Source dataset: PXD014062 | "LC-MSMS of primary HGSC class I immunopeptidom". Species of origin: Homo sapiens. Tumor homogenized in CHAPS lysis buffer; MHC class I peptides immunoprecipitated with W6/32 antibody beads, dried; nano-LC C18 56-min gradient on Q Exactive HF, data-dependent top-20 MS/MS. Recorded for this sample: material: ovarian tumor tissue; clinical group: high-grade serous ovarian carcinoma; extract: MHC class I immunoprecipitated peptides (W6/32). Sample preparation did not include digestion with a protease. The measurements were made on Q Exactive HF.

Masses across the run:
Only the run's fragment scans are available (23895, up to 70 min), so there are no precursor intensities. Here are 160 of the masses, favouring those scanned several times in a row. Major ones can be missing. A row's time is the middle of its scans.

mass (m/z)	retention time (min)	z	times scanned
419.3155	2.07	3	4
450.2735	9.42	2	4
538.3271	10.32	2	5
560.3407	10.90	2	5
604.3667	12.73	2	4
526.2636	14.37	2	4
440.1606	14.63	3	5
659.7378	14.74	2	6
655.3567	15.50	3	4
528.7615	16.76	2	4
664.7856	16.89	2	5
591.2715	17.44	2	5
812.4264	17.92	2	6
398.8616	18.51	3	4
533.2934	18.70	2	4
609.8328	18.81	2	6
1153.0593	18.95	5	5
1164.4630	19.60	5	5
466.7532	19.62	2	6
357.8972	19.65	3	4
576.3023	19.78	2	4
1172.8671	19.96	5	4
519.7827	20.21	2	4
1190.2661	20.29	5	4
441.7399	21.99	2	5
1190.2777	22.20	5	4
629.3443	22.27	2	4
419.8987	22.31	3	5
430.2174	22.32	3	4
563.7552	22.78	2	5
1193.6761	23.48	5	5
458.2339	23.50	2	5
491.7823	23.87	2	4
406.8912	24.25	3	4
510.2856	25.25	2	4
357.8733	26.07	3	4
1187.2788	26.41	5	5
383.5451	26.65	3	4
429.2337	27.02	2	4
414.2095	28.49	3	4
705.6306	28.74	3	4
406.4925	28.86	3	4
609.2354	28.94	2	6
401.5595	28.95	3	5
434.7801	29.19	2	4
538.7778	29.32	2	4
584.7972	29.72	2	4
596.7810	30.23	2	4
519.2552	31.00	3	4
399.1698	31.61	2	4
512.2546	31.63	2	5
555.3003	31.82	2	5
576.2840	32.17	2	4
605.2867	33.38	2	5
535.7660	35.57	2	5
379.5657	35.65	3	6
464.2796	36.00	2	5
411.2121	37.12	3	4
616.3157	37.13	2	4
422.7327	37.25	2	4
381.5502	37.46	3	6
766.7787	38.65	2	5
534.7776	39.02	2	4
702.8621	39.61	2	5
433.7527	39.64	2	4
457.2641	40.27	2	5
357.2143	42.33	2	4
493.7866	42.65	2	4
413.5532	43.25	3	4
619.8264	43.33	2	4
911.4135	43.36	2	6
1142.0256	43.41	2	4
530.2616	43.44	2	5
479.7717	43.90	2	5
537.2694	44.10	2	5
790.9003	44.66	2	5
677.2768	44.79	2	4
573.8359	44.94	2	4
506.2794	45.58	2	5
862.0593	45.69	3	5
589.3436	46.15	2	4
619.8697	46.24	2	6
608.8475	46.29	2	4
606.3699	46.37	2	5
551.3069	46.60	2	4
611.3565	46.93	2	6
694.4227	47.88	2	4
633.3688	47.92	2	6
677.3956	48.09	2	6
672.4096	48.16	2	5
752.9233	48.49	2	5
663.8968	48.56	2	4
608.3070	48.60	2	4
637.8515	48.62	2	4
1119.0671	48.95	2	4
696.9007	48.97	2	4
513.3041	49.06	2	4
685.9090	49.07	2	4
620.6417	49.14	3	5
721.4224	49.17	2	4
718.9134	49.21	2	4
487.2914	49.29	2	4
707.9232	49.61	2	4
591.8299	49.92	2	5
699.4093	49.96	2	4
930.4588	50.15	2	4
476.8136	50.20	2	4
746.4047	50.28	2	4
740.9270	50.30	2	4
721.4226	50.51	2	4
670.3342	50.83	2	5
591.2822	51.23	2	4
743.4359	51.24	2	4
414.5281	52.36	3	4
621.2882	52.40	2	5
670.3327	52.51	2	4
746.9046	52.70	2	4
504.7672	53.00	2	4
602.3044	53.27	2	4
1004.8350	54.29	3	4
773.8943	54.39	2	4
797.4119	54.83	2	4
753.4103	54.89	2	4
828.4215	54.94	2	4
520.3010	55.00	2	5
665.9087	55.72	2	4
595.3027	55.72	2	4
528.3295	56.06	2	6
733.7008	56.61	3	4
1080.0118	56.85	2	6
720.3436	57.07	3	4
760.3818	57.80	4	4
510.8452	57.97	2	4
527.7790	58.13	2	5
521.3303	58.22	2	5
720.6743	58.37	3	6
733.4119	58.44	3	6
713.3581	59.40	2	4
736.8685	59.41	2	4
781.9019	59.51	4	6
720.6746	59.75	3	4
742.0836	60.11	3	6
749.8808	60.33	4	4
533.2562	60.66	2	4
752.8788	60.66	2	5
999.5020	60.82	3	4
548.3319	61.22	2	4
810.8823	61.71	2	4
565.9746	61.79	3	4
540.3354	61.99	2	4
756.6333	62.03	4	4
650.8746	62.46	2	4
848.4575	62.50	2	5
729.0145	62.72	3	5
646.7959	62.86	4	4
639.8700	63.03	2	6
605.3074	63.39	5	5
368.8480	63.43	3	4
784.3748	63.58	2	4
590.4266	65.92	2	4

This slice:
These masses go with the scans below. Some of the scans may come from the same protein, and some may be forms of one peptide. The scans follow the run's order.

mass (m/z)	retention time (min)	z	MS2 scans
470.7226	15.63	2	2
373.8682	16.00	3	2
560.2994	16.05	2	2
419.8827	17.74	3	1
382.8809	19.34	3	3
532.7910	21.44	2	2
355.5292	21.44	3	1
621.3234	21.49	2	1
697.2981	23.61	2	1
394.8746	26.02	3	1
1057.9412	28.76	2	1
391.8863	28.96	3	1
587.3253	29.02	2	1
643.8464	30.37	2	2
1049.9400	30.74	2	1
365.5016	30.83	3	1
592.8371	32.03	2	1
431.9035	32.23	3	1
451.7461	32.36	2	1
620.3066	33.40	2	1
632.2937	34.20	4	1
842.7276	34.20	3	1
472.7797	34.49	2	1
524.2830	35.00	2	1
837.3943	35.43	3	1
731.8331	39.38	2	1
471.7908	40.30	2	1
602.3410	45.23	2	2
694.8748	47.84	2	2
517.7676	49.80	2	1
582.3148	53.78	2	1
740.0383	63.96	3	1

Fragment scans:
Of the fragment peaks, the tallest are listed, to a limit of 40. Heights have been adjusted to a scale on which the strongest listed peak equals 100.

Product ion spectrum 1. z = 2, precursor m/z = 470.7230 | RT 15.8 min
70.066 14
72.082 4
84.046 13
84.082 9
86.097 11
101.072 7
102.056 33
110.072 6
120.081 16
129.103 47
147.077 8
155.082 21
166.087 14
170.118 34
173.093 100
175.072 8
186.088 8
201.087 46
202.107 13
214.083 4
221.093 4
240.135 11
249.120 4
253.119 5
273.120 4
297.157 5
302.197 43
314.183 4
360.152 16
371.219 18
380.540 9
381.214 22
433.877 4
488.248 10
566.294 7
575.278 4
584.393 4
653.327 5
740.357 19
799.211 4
Top candidate: AESSGQKSF
Probability correct: 99%
Peaks accounted for:
mz,ion
166.087,y1
253.119,y2
381.214,y3
566.294,y5
653.327,y6
740.357,y7
201.087,b2
173.093,a2
273.120,int SGQ
314.183,int GQK
360.152,int SSGQ
84.046,immonium E-H2O
84.082,immonium K-NH3
101.072,immonium Q
102.056,immonium E
120.081,immonium F

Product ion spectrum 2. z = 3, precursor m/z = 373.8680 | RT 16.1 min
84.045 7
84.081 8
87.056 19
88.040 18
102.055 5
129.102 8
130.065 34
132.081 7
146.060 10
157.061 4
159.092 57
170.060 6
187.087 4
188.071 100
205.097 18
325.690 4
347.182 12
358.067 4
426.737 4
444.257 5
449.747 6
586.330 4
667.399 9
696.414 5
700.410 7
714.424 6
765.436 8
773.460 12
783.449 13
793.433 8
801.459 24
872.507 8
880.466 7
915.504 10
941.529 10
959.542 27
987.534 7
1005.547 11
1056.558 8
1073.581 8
Top candidate: NSKRKAETW
Probability correct: 90%
Peaks accounted for:
mz,ion
205.097,y1
1005.547,y8
915.504,b8
187.087,y1-H2O
987.534,y8-H2O
667.399,b6-H2O
449.747,b8-NH3^2
87.056,a1
84.045,immonium E-H2O
84.081,immonium K-NH3
102.055,immonium E
159.092,immonium W

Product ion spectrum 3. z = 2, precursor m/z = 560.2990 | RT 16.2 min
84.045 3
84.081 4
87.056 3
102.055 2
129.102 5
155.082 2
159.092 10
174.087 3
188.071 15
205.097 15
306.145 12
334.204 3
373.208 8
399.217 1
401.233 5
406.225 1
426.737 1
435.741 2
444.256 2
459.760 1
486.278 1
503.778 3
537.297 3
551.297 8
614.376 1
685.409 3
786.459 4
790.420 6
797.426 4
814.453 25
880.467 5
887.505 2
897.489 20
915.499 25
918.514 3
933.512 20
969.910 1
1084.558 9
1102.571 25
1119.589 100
Top candidate: NSKRKAETW
Probability correct: 99%
Peaks accounted for:
mz,ion
205.097,y1
306.145,y2
790.420,y6
918.514,y7
459.760,y7^2
486.278,b4
614.376,b5
685.409,b6
814.453,b7
915.499,b8
334.204,b6-H2O^2
797.426,b7-NH3
399.217,b7-NH3^2
897.489,b8-H2O
87.056,a1
174.087,a2
786.459,a7
887.505,a8
551.297,precursor-H2O^2
1119.589,precursor
84.045,immonium E-H2O
84.081,immonium K-NH3
102.055,immonium E
159.092,immonium W

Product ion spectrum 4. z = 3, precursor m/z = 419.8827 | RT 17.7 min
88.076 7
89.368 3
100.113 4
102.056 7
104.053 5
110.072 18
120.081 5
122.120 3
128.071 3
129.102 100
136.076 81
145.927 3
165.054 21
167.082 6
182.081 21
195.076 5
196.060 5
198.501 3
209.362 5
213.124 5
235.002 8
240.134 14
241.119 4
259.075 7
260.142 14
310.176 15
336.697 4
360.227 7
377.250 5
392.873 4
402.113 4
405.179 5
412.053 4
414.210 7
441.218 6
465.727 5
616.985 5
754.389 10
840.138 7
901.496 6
Top candidate: KEM[Oxidation]VGQKMKY
Probability correct: 99%
Peaks accounted for:
mz,ion
182.081,y1
310.176,y2
441.218,y3
754.389,y6
405.179,b3
240.134,b2-H2O
241.119,b2-NH3
465.727,b8-H2O^2
414.210,precursor-NH3^3
102.056,immonium E
104.053,immonium M
136.076,immonium Y

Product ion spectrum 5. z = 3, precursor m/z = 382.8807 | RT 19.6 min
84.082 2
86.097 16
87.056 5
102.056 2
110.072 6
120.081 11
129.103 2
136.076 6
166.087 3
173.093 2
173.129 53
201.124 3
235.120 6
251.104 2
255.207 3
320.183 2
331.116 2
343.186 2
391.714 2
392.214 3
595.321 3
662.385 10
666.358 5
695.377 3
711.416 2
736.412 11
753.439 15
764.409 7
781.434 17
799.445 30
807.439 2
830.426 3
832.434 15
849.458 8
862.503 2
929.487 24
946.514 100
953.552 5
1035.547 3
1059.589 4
Top candidate: SLPHRRPHF
Probability correct: 99%
Peaks accounted for:
mz,ion
166.087,y1
849.458,y6
946.514,y7
1059.589,y8
201.124,b2
695.377,y5-NH3
832.434,y6-NH3
929.487,y7-NH3
173.129,a2
235.120,int PH
781.434,int PHRRPH
86.097,immonium L/I
110.072,immonium H
120.081,immonium F

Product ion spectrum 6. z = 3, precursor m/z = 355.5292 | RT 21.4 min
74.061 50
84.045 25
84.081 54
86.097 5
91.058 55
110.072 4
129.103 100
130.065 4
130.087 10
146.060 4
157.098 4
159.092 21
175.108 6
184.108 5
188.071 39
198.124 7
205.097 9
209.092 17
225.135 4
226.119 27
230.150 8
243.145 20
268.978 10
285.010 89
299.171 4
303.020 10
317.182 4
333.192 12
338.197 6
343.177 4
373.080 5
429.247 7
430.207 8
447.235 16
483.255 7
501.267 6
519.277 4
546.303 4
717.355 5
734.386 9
Top candidate: TTKSTVNKW
Probability correct: 99%
Peaks accounted for:
mz,ion
205.097,y1
333.192,y2
447.235,y3
546.303,y4
734.386,y6
519.277,b5
430.207,y3-NH3
717.355,y6-NH3
157.098,b3-H2O^2
501.267,b5-H2O
74.061,a1
175.108,a2
299.171,int TKS-H2O
317.182,int TKS
84.081,immonium K-NH3
159.092,immonium W

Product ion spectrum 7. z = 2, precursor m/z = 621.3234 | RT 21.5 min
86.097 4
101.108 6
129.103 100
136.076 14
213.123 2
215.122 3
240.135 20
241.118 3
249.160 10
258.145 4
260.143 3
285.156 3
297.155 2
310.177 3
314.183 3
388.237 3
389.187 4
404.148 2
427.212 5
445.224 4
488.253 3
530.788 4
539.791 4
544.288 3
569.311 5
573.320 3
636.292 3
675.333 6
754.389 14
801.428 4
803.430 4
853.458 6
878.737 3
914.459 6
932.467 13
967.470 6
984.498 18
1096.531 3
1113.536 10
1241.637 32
Against scan 4, the neutral mass is about 15.99 Da lighter. Shared peaks include that scan's y2 and y6. Shifted by that mass: that scan's b3 to 389.187.
Top candidate: KEMVGQKMKY
Probability correct: 99%
Peaks accounted for:
mz,ion
310.177,y2
569.311,y4
754.389,y6
853.458,y7
984.498,y8
1113.536,y9
258.145,b2
389.187,b3
488.253,b4
801.428,b7
932.467,b8
530.788,b9^2
967.470,y8-NH3
240.135,b2-H2O
241.118,b2-NH3
914.459,b8-H2O
101.108,a1
1241.637,precursor
260.143,int KM
285.156,int VGQ
314.183,int GQK
388.237,int KMK
445.224,int GQKM
136.076,immonium Y

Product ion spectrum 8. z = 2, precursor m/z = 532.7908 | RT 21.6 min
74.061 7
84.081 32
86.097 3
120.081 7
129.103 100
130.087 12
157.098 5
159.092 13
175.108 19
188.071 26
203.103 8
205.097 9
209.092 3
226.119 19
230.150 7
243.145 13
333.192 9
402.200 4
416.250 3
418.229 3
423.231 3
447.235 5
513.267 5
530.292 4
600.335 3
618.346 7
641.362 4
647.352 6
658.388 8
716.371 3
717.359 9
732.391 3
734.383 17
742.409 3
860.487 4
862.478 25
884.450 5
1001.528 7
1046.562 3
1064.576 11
The same neutral mass as scan 6, at another charge and at about the same time. Recurring here: that scan's y1, y2, y3 and y6.
Top candidate: TTKSTVNKW
Probability correct: 99%
Peaks accounted for:
mz,ion
205.097,y1
333.192,y2
447.235,y3
647.352,y5
734.383,y6
862.478,y7
203.103,b2
418.229,b4
618.346,b6
732.391,b7
860.487,b8
716.371,y6-H2O
717.359,y6-NH3
423.231,y7-NH3^2
600.335,b6-H2O
74.061,a1
175.108,a2
1064.576,precursor
402.200,int STVN
416.250,int KSTV
84.081,immonium K-NH3
159.092,immonium W

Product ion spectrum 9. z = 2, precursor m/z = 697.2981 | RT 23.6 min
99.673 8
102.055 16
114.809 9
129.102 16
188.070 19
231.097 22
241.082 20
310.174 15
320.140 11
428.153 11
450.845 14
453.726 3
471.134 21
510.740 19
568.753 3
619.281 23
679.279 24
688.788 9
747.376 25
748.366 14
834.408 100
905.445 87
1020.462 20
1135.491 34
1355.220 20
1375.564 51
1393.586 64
Top candidate: EEDDASKEREW
Probability correct: 99%
Peaks accounted for:
mz,ion
619.281,y4
747.376,y5
834.408,y6
905.445,y7
1020.462,y8
510.740,y8^2
1135.491,y9
241.082,b2-H2O
471.134,b4-H2O
102.055,a1
231.097,a2
688.788,precursor-NH3^2
1393.586,precursor

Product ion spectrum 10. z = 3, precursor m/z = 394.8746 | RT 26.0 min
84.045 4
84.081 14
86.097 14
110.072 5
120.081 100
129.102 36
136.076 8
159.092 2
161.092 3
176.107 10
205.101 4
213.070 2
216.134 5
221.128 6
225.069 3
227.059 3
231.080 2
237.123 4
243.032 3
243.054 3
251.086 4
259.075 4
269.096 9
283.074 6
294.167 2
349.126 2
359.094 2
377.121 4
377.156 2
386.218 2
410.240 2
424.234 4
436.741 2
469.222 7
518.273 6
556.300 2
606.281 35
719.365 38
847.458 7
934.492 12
Top candidate: FTSKLHRMY
Probability correct: 99%
Peaks accounted for:
mz,ion
469.222,y3
606.281,y4
719.365,y5
847.458,y6
424.234,y6^2
934.492,y7
518.273,y8^2
221.128,a2
216.134,int SK
294.167,int HR
84.081,immonium K-NH3
86.097,immonium L/I
110.072,immonium H
120.081,immonium F
136.076,immonium Y

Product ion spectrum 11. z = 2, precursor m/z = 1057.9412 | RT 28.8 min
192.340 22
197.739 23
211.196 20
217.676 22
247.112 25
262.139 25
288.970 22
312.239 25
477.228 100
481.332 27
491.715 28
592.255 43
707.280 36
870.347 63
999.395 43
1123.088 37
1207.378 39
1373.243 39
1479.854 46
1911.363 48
Top candidate: M[Oxidation]VNNGHSFNVEYDDSQDK
Probability correct: 90%
Peaks accounted for:
mz,ion
262.139,y2
477.228,y4
592.255,y5
707.280,y6
870.347,y7
999.395,y8
247.112,b2

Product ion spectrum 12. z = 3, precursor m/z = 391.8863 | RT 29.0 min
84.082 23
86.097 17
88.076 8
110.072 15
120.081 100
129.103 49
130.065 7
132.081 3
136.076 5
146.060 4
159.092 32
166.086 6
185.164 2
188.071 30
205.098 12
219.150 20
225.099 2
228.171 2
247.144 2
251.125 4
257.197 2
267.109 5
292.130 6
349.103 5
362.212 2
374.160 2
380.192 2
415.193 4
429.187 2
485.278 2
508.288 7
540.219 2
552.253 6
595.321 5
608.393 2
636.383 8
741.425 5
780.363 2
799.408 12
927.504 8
Top candidate: FVKKLEHSW
Probability correct: 99%
Peaks accounted for:
mz,ion
205.098,y1
292.130,y2
429.187,y3
799.408,y6
927.504,y7
247.144,b2
485.278,b8^2
540.219,y4-H2O
219.150,a2
225.099,int HS
228.171,int VK
257.197,int KK
267.109,int EH
380.192,int LEH
508.288,int KLEH
84.082,immonium K-NH3
86.097,immonium L/I
110.072,immonium H
120.081,immonium F
159.092,immonium W

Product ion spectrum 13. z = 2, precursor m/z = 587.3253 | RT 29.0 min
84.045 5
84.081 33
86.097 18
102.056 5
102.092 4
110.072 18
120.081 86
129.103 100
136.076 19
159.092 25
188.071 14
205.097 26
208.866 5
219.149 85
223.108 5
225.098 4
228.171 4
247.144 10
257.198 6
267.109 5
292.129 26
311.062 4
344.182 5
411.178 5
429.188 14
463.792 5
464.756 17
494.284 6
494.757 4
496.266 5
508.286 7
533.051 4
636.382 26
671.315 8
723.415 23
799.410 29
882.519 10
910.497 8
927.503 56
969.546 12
Same neutral mass as scan 12, at another charge and at about the same time. Recurring here: scan 12's b2, y1, y2, y3, y6 and y7.
Top candidate: FVKKLEHSW
Probability correct: 99%
Peaks accounted for:
mz,ion
205.097,y1
292.129,y2
429.188,y3
671.315,y5
799.410,y6
927.503,y7
247.144,b2
882.519,b7
969.546,b8
411.178,y3-H2O
219.149,a2
225.098,int HS
228.171,int VK
257.198,int KK
267.109,int EH
508.286,int KLEH
84.045,immonium E-H2O
84.081,immonium K-NH3
86.097,immonium L/I
102.056,immonium E
110.072,immonium H
120.081,immonium F
159.092,immonium W

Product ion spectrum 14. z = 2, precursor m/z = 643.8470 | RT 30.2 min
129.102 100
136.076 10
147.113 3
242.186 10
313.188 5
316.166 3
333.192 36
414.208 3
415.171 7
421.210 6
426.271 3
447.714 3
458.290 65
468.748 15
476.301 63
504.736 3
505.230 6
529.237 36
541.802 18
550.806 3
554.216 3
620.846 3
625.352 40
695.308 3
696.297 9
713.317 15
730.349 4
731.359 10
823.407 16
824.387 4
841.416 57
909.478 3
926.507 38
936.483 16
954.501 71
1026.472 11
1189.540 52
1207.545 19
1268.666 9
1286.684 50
Top candidate: QERDPSKIKW
Probability correct: 99%
Peaks accounted for:
mz,ion
333.192,y2
414.208,b3
529.237,b4
713.317,b6
841.416,b7
421.210,b7^2
954.501,b8
541.802,b9^2
316.166,y2-NH3
695.308,b6-H2O
696.297,b6-NH3
823.407,b7-H2O
824.387,b7-NH3
936.483,b8-H2O
468.748,b8-H2O^2
926.507,a8
1286.684,precursor
313.188,int PSK
426.271,int PSKI

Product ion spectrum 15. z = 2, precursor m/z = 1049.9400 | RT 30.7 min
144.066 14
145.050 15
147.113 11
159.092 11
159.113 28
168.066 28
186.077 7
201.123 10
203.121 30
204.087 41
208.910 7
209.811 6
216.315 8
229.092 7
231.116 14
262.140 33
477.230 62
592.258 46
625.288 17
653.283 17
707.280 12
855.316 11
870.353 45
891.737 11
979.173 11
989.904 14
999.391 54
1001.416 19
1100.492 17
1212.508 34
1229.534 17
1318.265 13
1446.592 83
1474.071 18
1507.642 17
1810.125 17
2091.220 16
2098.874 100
Relative to scan 11, this peptide measures about 16.00 Da lighter. Shared peaks include that scan's y2, y4, y5, y6, y7 and y8. Shifted by that mass: that scan's b2 to 231.116.
Top candidate: MVNNGHSFNVEYDDSQDK
Probability correct: 99%
Peaks accounted for:
mz,ion
147.113,y1
262.140,y2
477.230,y4
592.258,y5
707.280,y6
870.353,y7
999.391,y8
1212.508,y10
1446.592,y12
231.116,b2
653.283,b6
1001.416,b9
1100.492,b10
1229.534,b11
1507.642,b13
203.121,a2
625.288,a6
2098.874,precursor
229.092,int NN

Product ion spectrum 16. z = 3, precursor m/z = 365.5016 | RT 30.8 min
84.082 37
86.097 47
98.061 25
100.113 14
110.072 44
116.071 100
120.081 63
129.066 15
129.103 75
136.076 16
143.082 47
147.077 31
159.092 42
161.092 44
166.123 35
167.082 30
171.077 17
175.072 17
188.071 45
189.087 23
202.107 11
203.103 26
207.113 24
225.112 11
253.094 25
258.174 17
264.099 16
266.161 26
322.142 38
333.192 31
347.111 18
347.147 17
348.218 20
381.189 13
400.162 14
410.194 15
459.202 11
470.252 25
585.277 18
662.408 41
Top candidate: STSSFDHKW
Probability correct: 99%
Peaks accounted for:
mz,ion
333.192,y2
470.252,y3
585.277,y4
410.194,y6^2
189.087,b2
171.077,b2-H2O
161.092,a2
322.142,int SSF
381.189,int DHK
400.162,int FDH
84.082,immonium K-NH3
110.072,immonium H
120.081,immonium F
159.092,immonium W

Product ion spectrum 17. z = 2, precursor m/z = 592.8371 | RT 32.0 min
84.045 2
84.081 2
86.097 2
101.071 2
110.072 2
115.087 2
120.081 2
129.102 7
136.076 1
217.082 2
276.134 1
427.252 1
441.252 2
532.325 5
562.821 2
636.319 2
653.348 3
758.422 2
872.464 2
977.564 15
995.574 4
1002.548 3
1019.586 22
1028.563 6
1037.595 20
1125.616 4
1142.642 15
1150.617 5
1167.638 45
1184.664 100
Top candidate: RRNPEPLRF
Probability correct: 99%
Peaks accounted for:
mz,ion
532.325,y4
758.422,y6
872.464,y7
1028.563,y8
427.252,b3
653.348,b5
1019.586,b8
636.319,b5-NH3
1184.664,precursor
84.045,immonium E-H2O
86.097,immonium L/I
120.081,immonium F

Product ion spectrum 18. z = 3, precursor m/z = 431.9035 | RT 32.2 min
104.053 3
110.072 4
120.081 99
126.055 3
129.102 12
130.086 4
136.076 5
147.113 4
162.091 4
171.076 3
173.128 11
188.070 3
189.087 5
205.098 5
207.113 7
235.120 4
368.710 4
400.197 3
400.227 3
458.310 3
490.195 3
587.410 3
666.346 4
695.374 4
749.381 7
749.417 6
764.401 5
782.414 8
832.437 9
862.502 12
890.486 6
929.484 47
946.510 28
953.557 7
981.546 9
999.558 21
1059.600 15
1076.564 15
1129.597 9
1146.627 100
Top candidate: FSLPHRRPHF
Probability correct: 90%
Peaks accounted for:
mz,ion
400.197,y3
946.510,y7
1059.600,y8
1146.627,y9
695.374,y5-NH3
832.437,y6-NH3
929.484,y7-NH3
1129.597,y9-NH3
207.113,a2
235.120,int PH
110.072,immonium H
120.081,immonium F

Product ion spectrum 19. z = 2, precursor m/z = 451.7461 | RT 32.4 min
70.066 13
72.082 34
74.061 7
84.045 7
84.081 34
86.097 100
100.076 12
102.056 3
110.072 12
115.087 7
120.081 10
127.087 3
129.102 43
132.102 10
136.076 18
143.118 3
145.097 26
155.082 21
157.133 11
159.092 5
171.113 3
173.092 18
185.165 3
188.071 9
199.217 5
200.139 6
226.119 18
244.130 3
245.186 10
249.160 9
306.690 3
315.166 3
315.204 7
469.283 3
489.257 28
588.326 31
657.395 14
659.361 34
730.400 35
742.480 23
Top candidate: ATAAVARGW
Probability correct: 99%
Peaks accounted for:
mz,ion
489.257,y4
588.326,y5
659.361,y6
730.400,y7
173.092,b2
244.130,b3
315.166,b4
155.082,b2-H2O
226.119,b3-H2O
145.097,a2
72.082,immonium V
74.061,immonium T
159.092,immonium W

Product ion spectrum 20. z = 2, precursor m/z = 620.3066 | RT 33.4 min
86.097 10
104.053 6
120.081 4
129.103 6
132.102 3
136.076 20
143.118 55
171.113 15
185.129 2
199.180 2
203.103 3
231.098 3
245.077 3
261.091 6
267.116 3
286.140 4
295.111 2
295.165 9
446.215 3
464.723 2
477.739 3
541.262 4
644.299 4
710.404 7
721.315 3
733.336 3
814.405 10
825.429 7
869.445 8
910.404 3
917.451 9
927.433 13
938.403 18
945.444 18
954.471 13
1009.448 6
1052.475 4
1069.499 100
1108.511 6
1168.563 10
Top candidate: AVDEDRKMYL
Probability correct: 99%
Peaks accounted for:
mz,ion
132.102,y1
295.165,y2
710.404,y5
825.429,y6
954.471,y7
477.739,y7^2
1069.499,y8
1168.563,y9
171.113,b2
286.140,b3
814.405,b7
945.444,b8
1108.511,b9
1052.475,y8-NH3
927.433,b8-H2O
143.118,a2
917.451,a8
245.077,int DE
267.116,int MY-CO
295.111,int MY
86.097,immonium L/I
104.053,immonium M
136.076,immonium Y

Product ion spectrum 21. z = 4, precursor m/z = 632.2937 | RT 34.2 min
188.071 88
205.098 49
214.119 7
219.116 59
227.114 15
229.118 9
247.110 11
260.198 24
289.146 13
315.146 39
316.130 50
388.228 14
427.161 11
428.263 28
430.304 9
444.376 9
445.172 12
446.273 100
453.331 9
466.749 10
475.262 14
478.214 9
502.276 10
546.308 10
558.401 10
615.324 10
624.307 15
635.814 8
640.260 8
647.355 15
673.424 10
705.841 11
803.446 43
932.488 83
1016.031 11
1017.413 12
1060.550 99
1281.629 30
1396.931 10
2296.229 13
Against scan 11, the neutral mass is about 411.28 Da heavier. The peaks in common include scan 11's b2. Moved by the same mass: that scan's y2 to 673.424 (y6 here), y7 to 1281.629 (y11 here).
Top candidate: M[Oxidation]VNNGHSFNVEYDDSQDKAVLK
Probability correct: 90%
Peaks accounted for:
mz,ion
260.198,y2
430.304,y4
558.401,y5
673.424,y6
502.276,y9^2
1281.629,y11
705.841,y12^2
247.110,b2
1017.413,b9
219.116,a2
Another precursor seems to contribute: KSKAMTGVEQW (2+), giving y1 205.098, b5 546.308, b6 647.355, b8 803.446, b9 932.488, b10 1060.550

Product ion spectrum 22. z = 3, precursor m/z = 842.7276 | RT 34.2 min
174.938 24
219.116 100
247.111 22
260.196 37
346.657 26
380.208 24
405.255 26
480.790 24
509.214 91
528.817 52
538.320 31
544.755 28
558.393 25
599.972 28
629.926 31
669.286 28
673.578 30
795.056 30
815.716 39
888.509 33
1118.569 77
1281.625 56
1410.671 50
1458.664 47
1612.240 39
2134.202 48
Same neutral mass as scan 21, at another charge and at about the same time. Shared peaks include scan 21's b2, y2, y5 and y11.
Top candidate: M[Oxidation]VNNGHSFNVEYDDSQDKAVLK
Probability correct: 90%
Peaks accounted for:
mz,ion
260.196,y2
558.393,y5
888.509,y8
1118.569,y10
1281.625,y11
1410.671,y12
247.111,b2
669.286,b6
509.214,b9^2
219.116,a2

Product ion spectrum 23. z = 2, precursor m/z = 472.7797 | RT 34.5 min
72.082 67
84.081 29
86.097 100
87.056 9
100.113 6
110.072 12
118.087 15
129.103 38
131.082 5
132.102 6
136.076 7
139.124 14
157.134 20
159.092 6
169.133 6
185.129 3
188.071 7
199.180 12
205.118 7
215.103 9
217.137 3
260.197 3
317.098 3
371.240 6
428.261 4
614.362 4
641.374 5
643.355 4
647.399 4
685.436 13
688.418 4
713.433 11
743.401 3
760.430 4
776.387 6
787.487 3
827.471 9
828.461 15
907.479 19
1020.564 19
Top candidate: ALSRVSVNV
Probability correct: 85%
Other possibilities: another sequence or form, 15%
Peaks accounted for:
mz,ion
118.087,y1
760.430,y7
185.129,b2
428.261,b4
614.362,b6
713.433,b7
827.471,b8
215.103,y2-NH3
743.401,y7-NH3
157.134,a2
685.436,a7
72.082,immonium V
86.097,immonium L/I
87.056,immonium N

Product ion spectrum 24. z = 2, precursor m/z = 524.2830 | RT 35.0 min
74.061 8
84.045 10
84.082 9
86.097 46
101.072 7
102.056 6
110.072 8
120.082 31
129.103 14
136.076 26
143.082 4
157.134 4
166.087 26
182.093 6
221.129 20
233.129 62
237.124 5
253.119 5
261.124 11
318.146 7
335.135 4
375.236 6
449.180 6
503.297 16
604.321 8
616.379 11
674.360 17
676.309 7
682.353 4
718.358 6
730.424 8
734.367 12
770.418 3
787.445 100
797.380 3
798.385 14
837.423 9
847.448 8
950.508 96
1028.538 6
Top candidate: PYGNIQSRL
Probability correct: 99%
Peaks accounted for:
mz,ion
375.236,y3
503.297,y4
616.379,y5
730.424,y6
787.445,y7
950.508,y8
261.124,b2
318.146,b3
770.418,y7-NH3
233.129,a2
335.135,int YGN
84.045,immonium Q-NH3
86.097,immonium L/I
101.072,immonium Q
136.076,immonium Y

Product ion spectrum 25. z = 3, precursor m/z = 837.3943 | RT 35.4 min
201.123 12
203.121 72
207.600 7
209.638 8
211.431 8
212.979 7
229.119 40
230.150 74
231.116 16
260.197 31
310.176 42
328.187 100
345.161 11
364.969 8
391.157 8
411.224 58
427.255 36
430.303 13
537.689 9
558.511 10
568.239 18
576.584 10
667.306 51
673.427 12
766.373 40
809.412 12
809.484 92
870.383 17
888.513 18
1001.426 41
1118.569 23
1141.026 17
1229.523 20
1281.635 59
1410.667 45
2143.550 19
Relative to scan 21, this peptide measures about 15.98 Da lighter. Shared peaks include scan 21's y2, y4, y6 and y11. Shifted by that mass: that scan's b9 to 1001.426.
Top candidate: MVNNGHSFNVEYDDSQDKAVLK
Probability correct: 90%
Peaks accounted for:
mz,ion
260.197,y2
430.303,y4
673.427,y6
888.513,y8
1118.569,y10
1281.635,y11
1410.667,y12
231.116,b2
345.161,b3
1001.426,b9
203.121,a2

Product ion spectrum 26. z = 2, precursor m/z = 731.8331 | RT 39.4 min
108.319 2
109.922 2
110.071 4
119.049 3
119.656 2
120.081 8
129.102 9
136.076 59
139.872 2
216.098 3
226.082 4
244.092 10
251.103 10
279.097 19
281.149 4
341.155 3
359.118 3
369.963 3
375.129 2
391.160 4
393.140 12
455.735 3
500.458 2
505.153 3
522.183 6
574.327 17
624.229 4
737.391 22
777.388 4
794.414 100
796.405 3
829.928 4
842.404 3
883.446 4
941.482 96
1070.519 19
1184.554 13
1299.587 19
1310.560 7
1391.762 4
Top candidate: YDNEFGYSNRVV
Probability correct: 99%
Peaks accounted for:
mz,ion
574.327,y5
737.391,y6
794.414,y7
941.482,y8
1070.519,y9
1184.554,y10
1299.587,y11
279.097,b2
393.140,b3
522.183,b4
777.388,y7-NH3
375.129,b3-H2O
505.153,b4-NH3
251.103,a2
216.098,int NE-CO
226.082,int NE-H2O
244.092,int NE
359.118,int DNE
391.160,int NEF
120.081,immonium F
136.076,immonium Y

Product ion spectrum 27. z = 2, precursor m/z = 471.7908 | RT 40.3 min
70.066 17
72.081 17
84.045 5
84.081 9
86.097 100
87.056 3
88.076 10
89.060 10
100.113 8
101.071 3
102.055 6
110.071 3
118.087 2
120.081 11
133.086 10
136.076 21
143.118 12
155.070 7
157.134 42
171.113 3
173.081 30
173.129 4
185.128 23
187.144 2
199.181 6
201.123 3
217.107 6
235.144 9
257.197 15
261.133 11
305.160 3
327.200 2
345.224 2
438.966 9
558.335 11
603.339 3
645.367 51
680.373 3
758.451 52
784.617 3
Top candidate: ALLSGVRQV
Probability correct: 85%
Other possibilities: another sequence or form, 15%
Peaks accounted for:
mz,ion
118.087,y1
558.335,y5
645.367,y6
758.451,y7
185.128,b2
157.134,a2
173.129,int LS-CO
201.123,int LS
72.081,immonium V
84.045,immonium Q-NH3
86.097,immonium L/I
101.071,immonium Q

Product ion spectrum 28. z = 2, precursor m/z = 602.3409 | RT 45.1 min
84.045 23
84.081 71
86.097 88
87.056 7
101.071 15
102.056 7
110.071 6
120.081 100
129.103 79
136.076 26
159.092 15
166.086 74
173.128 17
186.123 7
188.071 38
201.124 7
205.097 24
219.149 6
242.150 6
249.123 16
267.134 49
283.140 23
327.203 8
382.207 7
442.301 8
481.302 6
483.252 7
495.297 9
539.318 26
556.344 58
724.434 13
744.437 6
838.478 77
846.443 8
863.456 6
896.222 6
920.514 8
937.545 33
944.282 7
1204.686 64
Top candidate: KTLVNPANVTF
Probability correct: 99%
Peaks accounted for:
mz,ion
166.086,y1
267.134,y2
442.301,b4
556.344,b5
327.203,b6^2
724.434,b7
838.478,b8
937.545,b9
249.123,y2-H2O
539.318,b5-NH3
920.514,b9-NH3
173.128,int VT-CO
201.124,int VT
283.140,int NPA
382.207,int VNPA
483.252,int PANVT
84.081,immonium K-NH3
86.097,immonium L/I
87.056,immonium N
120.081,immonium F

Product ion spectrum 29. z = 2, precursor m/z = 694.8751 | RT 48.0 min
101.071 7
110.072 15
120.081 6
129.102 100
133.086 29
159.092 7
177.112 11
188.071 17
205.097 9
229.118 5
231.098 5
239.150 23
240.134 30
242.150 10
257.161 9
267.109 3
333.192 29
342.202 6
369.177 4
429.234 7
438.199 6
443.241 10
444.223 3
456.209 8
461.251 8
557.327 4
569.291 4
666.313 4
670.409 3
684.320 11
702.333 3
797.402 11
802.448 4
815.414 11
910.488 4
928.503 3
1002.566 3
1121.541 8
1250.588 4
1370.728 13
Top candidate: EEKSIDLIQKW
Probability correct: 99%
Peaks accounted for:
mz,ion
205.097,y1
333.192,y2
461.251,y3
802.448,y6
1002.566,y8
702.333,b6
815.414,b7
928.503,b8
443.241,y3-H2O
444.223,y3-NH3
557.327,y9-NH3^2
369.177,b3-H2O
456.209,b4-H2O
569.291,b5-H2O
684.320,b6-H2O
797.402,b7-H2O
910.488,b8-H2O
231.098,a2
342.202,int IDL
429.234,int SIDL
101.071,immonium Q
159.092,immonium W

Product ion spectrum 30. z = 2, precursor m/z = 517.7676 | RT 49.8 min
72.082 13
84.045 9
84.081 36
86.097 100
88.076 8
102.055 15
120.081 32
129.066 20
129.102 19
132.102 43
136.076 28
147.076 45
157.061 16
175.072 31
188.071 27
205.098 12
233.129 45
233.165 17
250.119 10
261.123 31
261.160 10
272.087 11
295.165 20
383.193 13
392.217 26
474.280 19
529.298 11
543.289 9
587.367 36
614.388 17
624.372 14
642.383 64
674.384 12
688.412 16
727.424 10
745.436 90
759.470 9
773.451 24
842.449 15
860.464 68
Top candidate: SSDGTIRLW
Probability correct: 99%
Peaks accounted for:
mz,ion
205.098,y1
474.280,y3
587.367,y4
688.412,y5
745.436,y6
860.464,y7
175.072,b2
727.424,y6-H2O
842.449,y7-H2O
157.061,b2-H2O
272.087,b3-H2O
147.076,a2
86.097,immonium L/I

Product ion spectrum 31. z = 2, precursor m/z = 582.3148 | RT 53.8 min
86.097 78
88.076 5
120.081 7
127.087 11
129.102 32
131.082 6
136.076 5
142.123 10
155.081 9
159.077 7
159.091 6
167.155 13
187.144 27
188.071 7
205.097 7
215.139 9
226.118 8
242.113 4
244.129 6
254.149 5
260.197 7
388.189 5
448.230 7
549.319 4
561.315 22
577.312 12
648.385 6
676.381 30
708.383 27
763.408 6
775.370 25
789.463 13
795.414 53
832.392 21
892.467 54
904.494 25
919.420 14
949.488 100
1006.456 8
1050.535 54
Top candidate: ITGPSFIRSW
Probability correct: 99%
Peaks accounted for:
mz,ion
205.097,y1
448.230,y3
561.315,y4
708.383,y5
795.414,y6
892.467,y7
949.488,y8
1050.535,y9
215.139,b2
254.149,b3-H2O
187.144,a2
127.087,int GP-CO
131.082,int TG-CO
155.081,int GP
159.077,int TG
242.113,int GPS
86.097,immonium L/I
120.081,immonium F
159.091,immonium W

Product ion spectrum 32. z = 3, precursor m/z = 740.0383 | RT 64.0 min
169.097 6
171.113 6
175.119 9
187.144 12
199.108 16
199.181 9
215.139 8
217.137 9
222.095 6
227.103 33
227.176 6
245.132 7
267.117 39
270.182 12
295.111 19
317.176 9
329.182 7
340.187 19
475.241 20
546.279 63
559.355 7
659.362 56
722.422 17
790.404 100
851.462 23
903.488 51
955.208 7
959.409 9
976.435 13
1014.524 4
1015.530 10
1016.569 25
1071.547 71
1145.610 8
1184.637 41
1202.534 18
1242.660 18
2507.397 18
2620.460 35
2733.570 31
Top candidate: TLNFNAEGEPELLMLANWR
Probability correct: 99%
Peaks accounted for:
mz,ion
175.119,y1
475.241,y3
546.279,y4
659.362,y5
790.404,y6
903.488,y7
1016.569,y8
1145.610,y9
1242.660,y10
215.139,b2
329.182,b3
976.435,b9
1202.534,b11
959.409,b9-NH3
187.144,a2
199.108,int EP-CO
199.181,int LL-CO
217.137,int LM-CO
227.103,int EP
227.176,int LL
245.132,int LM
340.187,int PEL

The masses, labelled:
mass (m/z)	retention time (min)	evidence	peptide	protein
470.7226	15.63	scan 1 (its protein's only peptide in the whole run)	AESSGQKSF	DNTTIP2 (rests on one peptide)
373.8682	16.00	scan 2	NSKRKAETW	STK38L (or a close relative)
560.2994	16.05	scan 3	NSKRKAETW	STK38L (or a close relative)
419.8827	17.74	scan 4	KEM[Oxidation]VGQKMKY	PLAAT4
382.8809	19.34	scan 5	SLPHRRPHF	CLU
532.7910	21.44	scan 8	TTKSTVNKW	WDR48
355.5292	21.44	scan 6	TTKSTVNKW	WDR48
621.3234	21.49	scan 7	KEMVGQKMKY	PLAAT4
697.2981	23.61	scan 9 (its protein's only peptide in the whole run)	EEDDASKEREW	NFKBIL1 (rests on one peptide)
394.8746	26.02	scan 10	FTSKLHRMY	CUL2
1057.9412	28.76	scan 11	M[Oxidation]VNNGHSFNVEYDDSQDK	CA2 of Bos taurus, a contaminant
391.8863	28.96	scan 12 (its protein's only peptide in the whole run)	FVKKLEHSW	PIPSL (or a close relative) (rests on one peptide)
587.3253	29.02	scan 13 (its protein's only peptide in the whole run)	FVKKLEHSW	PIPSL (or a close relative) (rests on one peptide)
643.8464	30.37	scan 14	QERDPSKIKW	GAPDH
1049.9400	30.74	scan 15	MVNNGHSFNVEYDDSQDK	CA2 of Bos taurus, a contaminant
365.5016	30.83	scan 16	STSSFDHKW	ARFGEF1
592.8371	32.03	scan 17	RRNPEPLRF	NDUFC2 (or a close relative)
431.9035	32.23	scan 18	FSLPHRRPHF	CLU
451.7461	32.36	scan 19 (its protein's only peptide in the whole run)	ATAAVARGW	TBL2 (rests on one peptide)
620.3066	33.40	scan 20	AVDEDRKMYL	CUL2
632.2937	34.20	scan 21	M[Oxidation]VNNGHSFNVEYDDSQDKAVLK	CA2 of Bos taurus, a contaminant
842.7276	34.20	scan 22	M[Oxidation]VNNGHSFNVEYDDSQDKAVLK	CA2 of Bos taurus, a contaminant
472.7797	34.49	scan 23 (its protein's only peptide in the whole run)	ALSRVSVNV	TSEN2 (rests on one peptide)
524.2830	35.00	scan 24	PYGNIQSRL	GALNT2
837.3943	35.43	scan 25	MVNNGHSFNVEYDDSQDKAVLK	CA2 of Bos taurus, a contaminant
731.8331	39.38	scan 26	YDNEFGYSNRVV	GAPDH
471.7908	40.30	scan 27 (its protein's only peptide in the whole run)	ALLSGVRQV	TH (rests on one peptide)
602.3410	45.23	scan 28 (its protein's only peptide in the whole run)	KTLVNPANVTF	LYPLA1 (rests on one peptide)
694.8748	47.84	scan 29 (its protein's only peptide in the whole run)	EEKSIDLIQKW	PCYT1A (rests on one peptide)
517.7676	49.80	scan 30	SSDGTIRLW	WDR48
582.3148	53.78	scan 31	ITGPSFIRSW	ARHGAP29
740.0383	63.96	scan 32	TLNFNAEGEPELLMLANWR	CA2 of Bos taurus, a contaminant

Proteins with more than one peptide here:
- Scans 5 and 18: 2 peptides of Clusterin (CLU, P10909). These scans cover residues 209-218 of its 449 residues.
- Scans 6, 8 and 30: 2 peptides of WD repeat-containing protein 48 (WDR48, Q8TAF3). These scans cover residues 229-237 and 316-324 of its 677 residues.
- Scans 10 and 20: 2 peptides of Cullin-2 (CUL2, Q13617). These scans cover residues 469-477 and 671-680 of its 745 residues.
- Scans 11, 15, 21, 22, 25 and 32: 3 peptides of Carbonic anhydrase 2 (CA2, P00921, Bos taurus), a common contaminant. These scans cover residues 59-80 and 227-245 of its 260 residues.
- Scans 14 and 26: 2 peptides of Glyceraldehyde-3-phosphate dehydrogenase (GAPDH, P04406). These scans cover residues 78-87 and 314-325 of its 335 residues.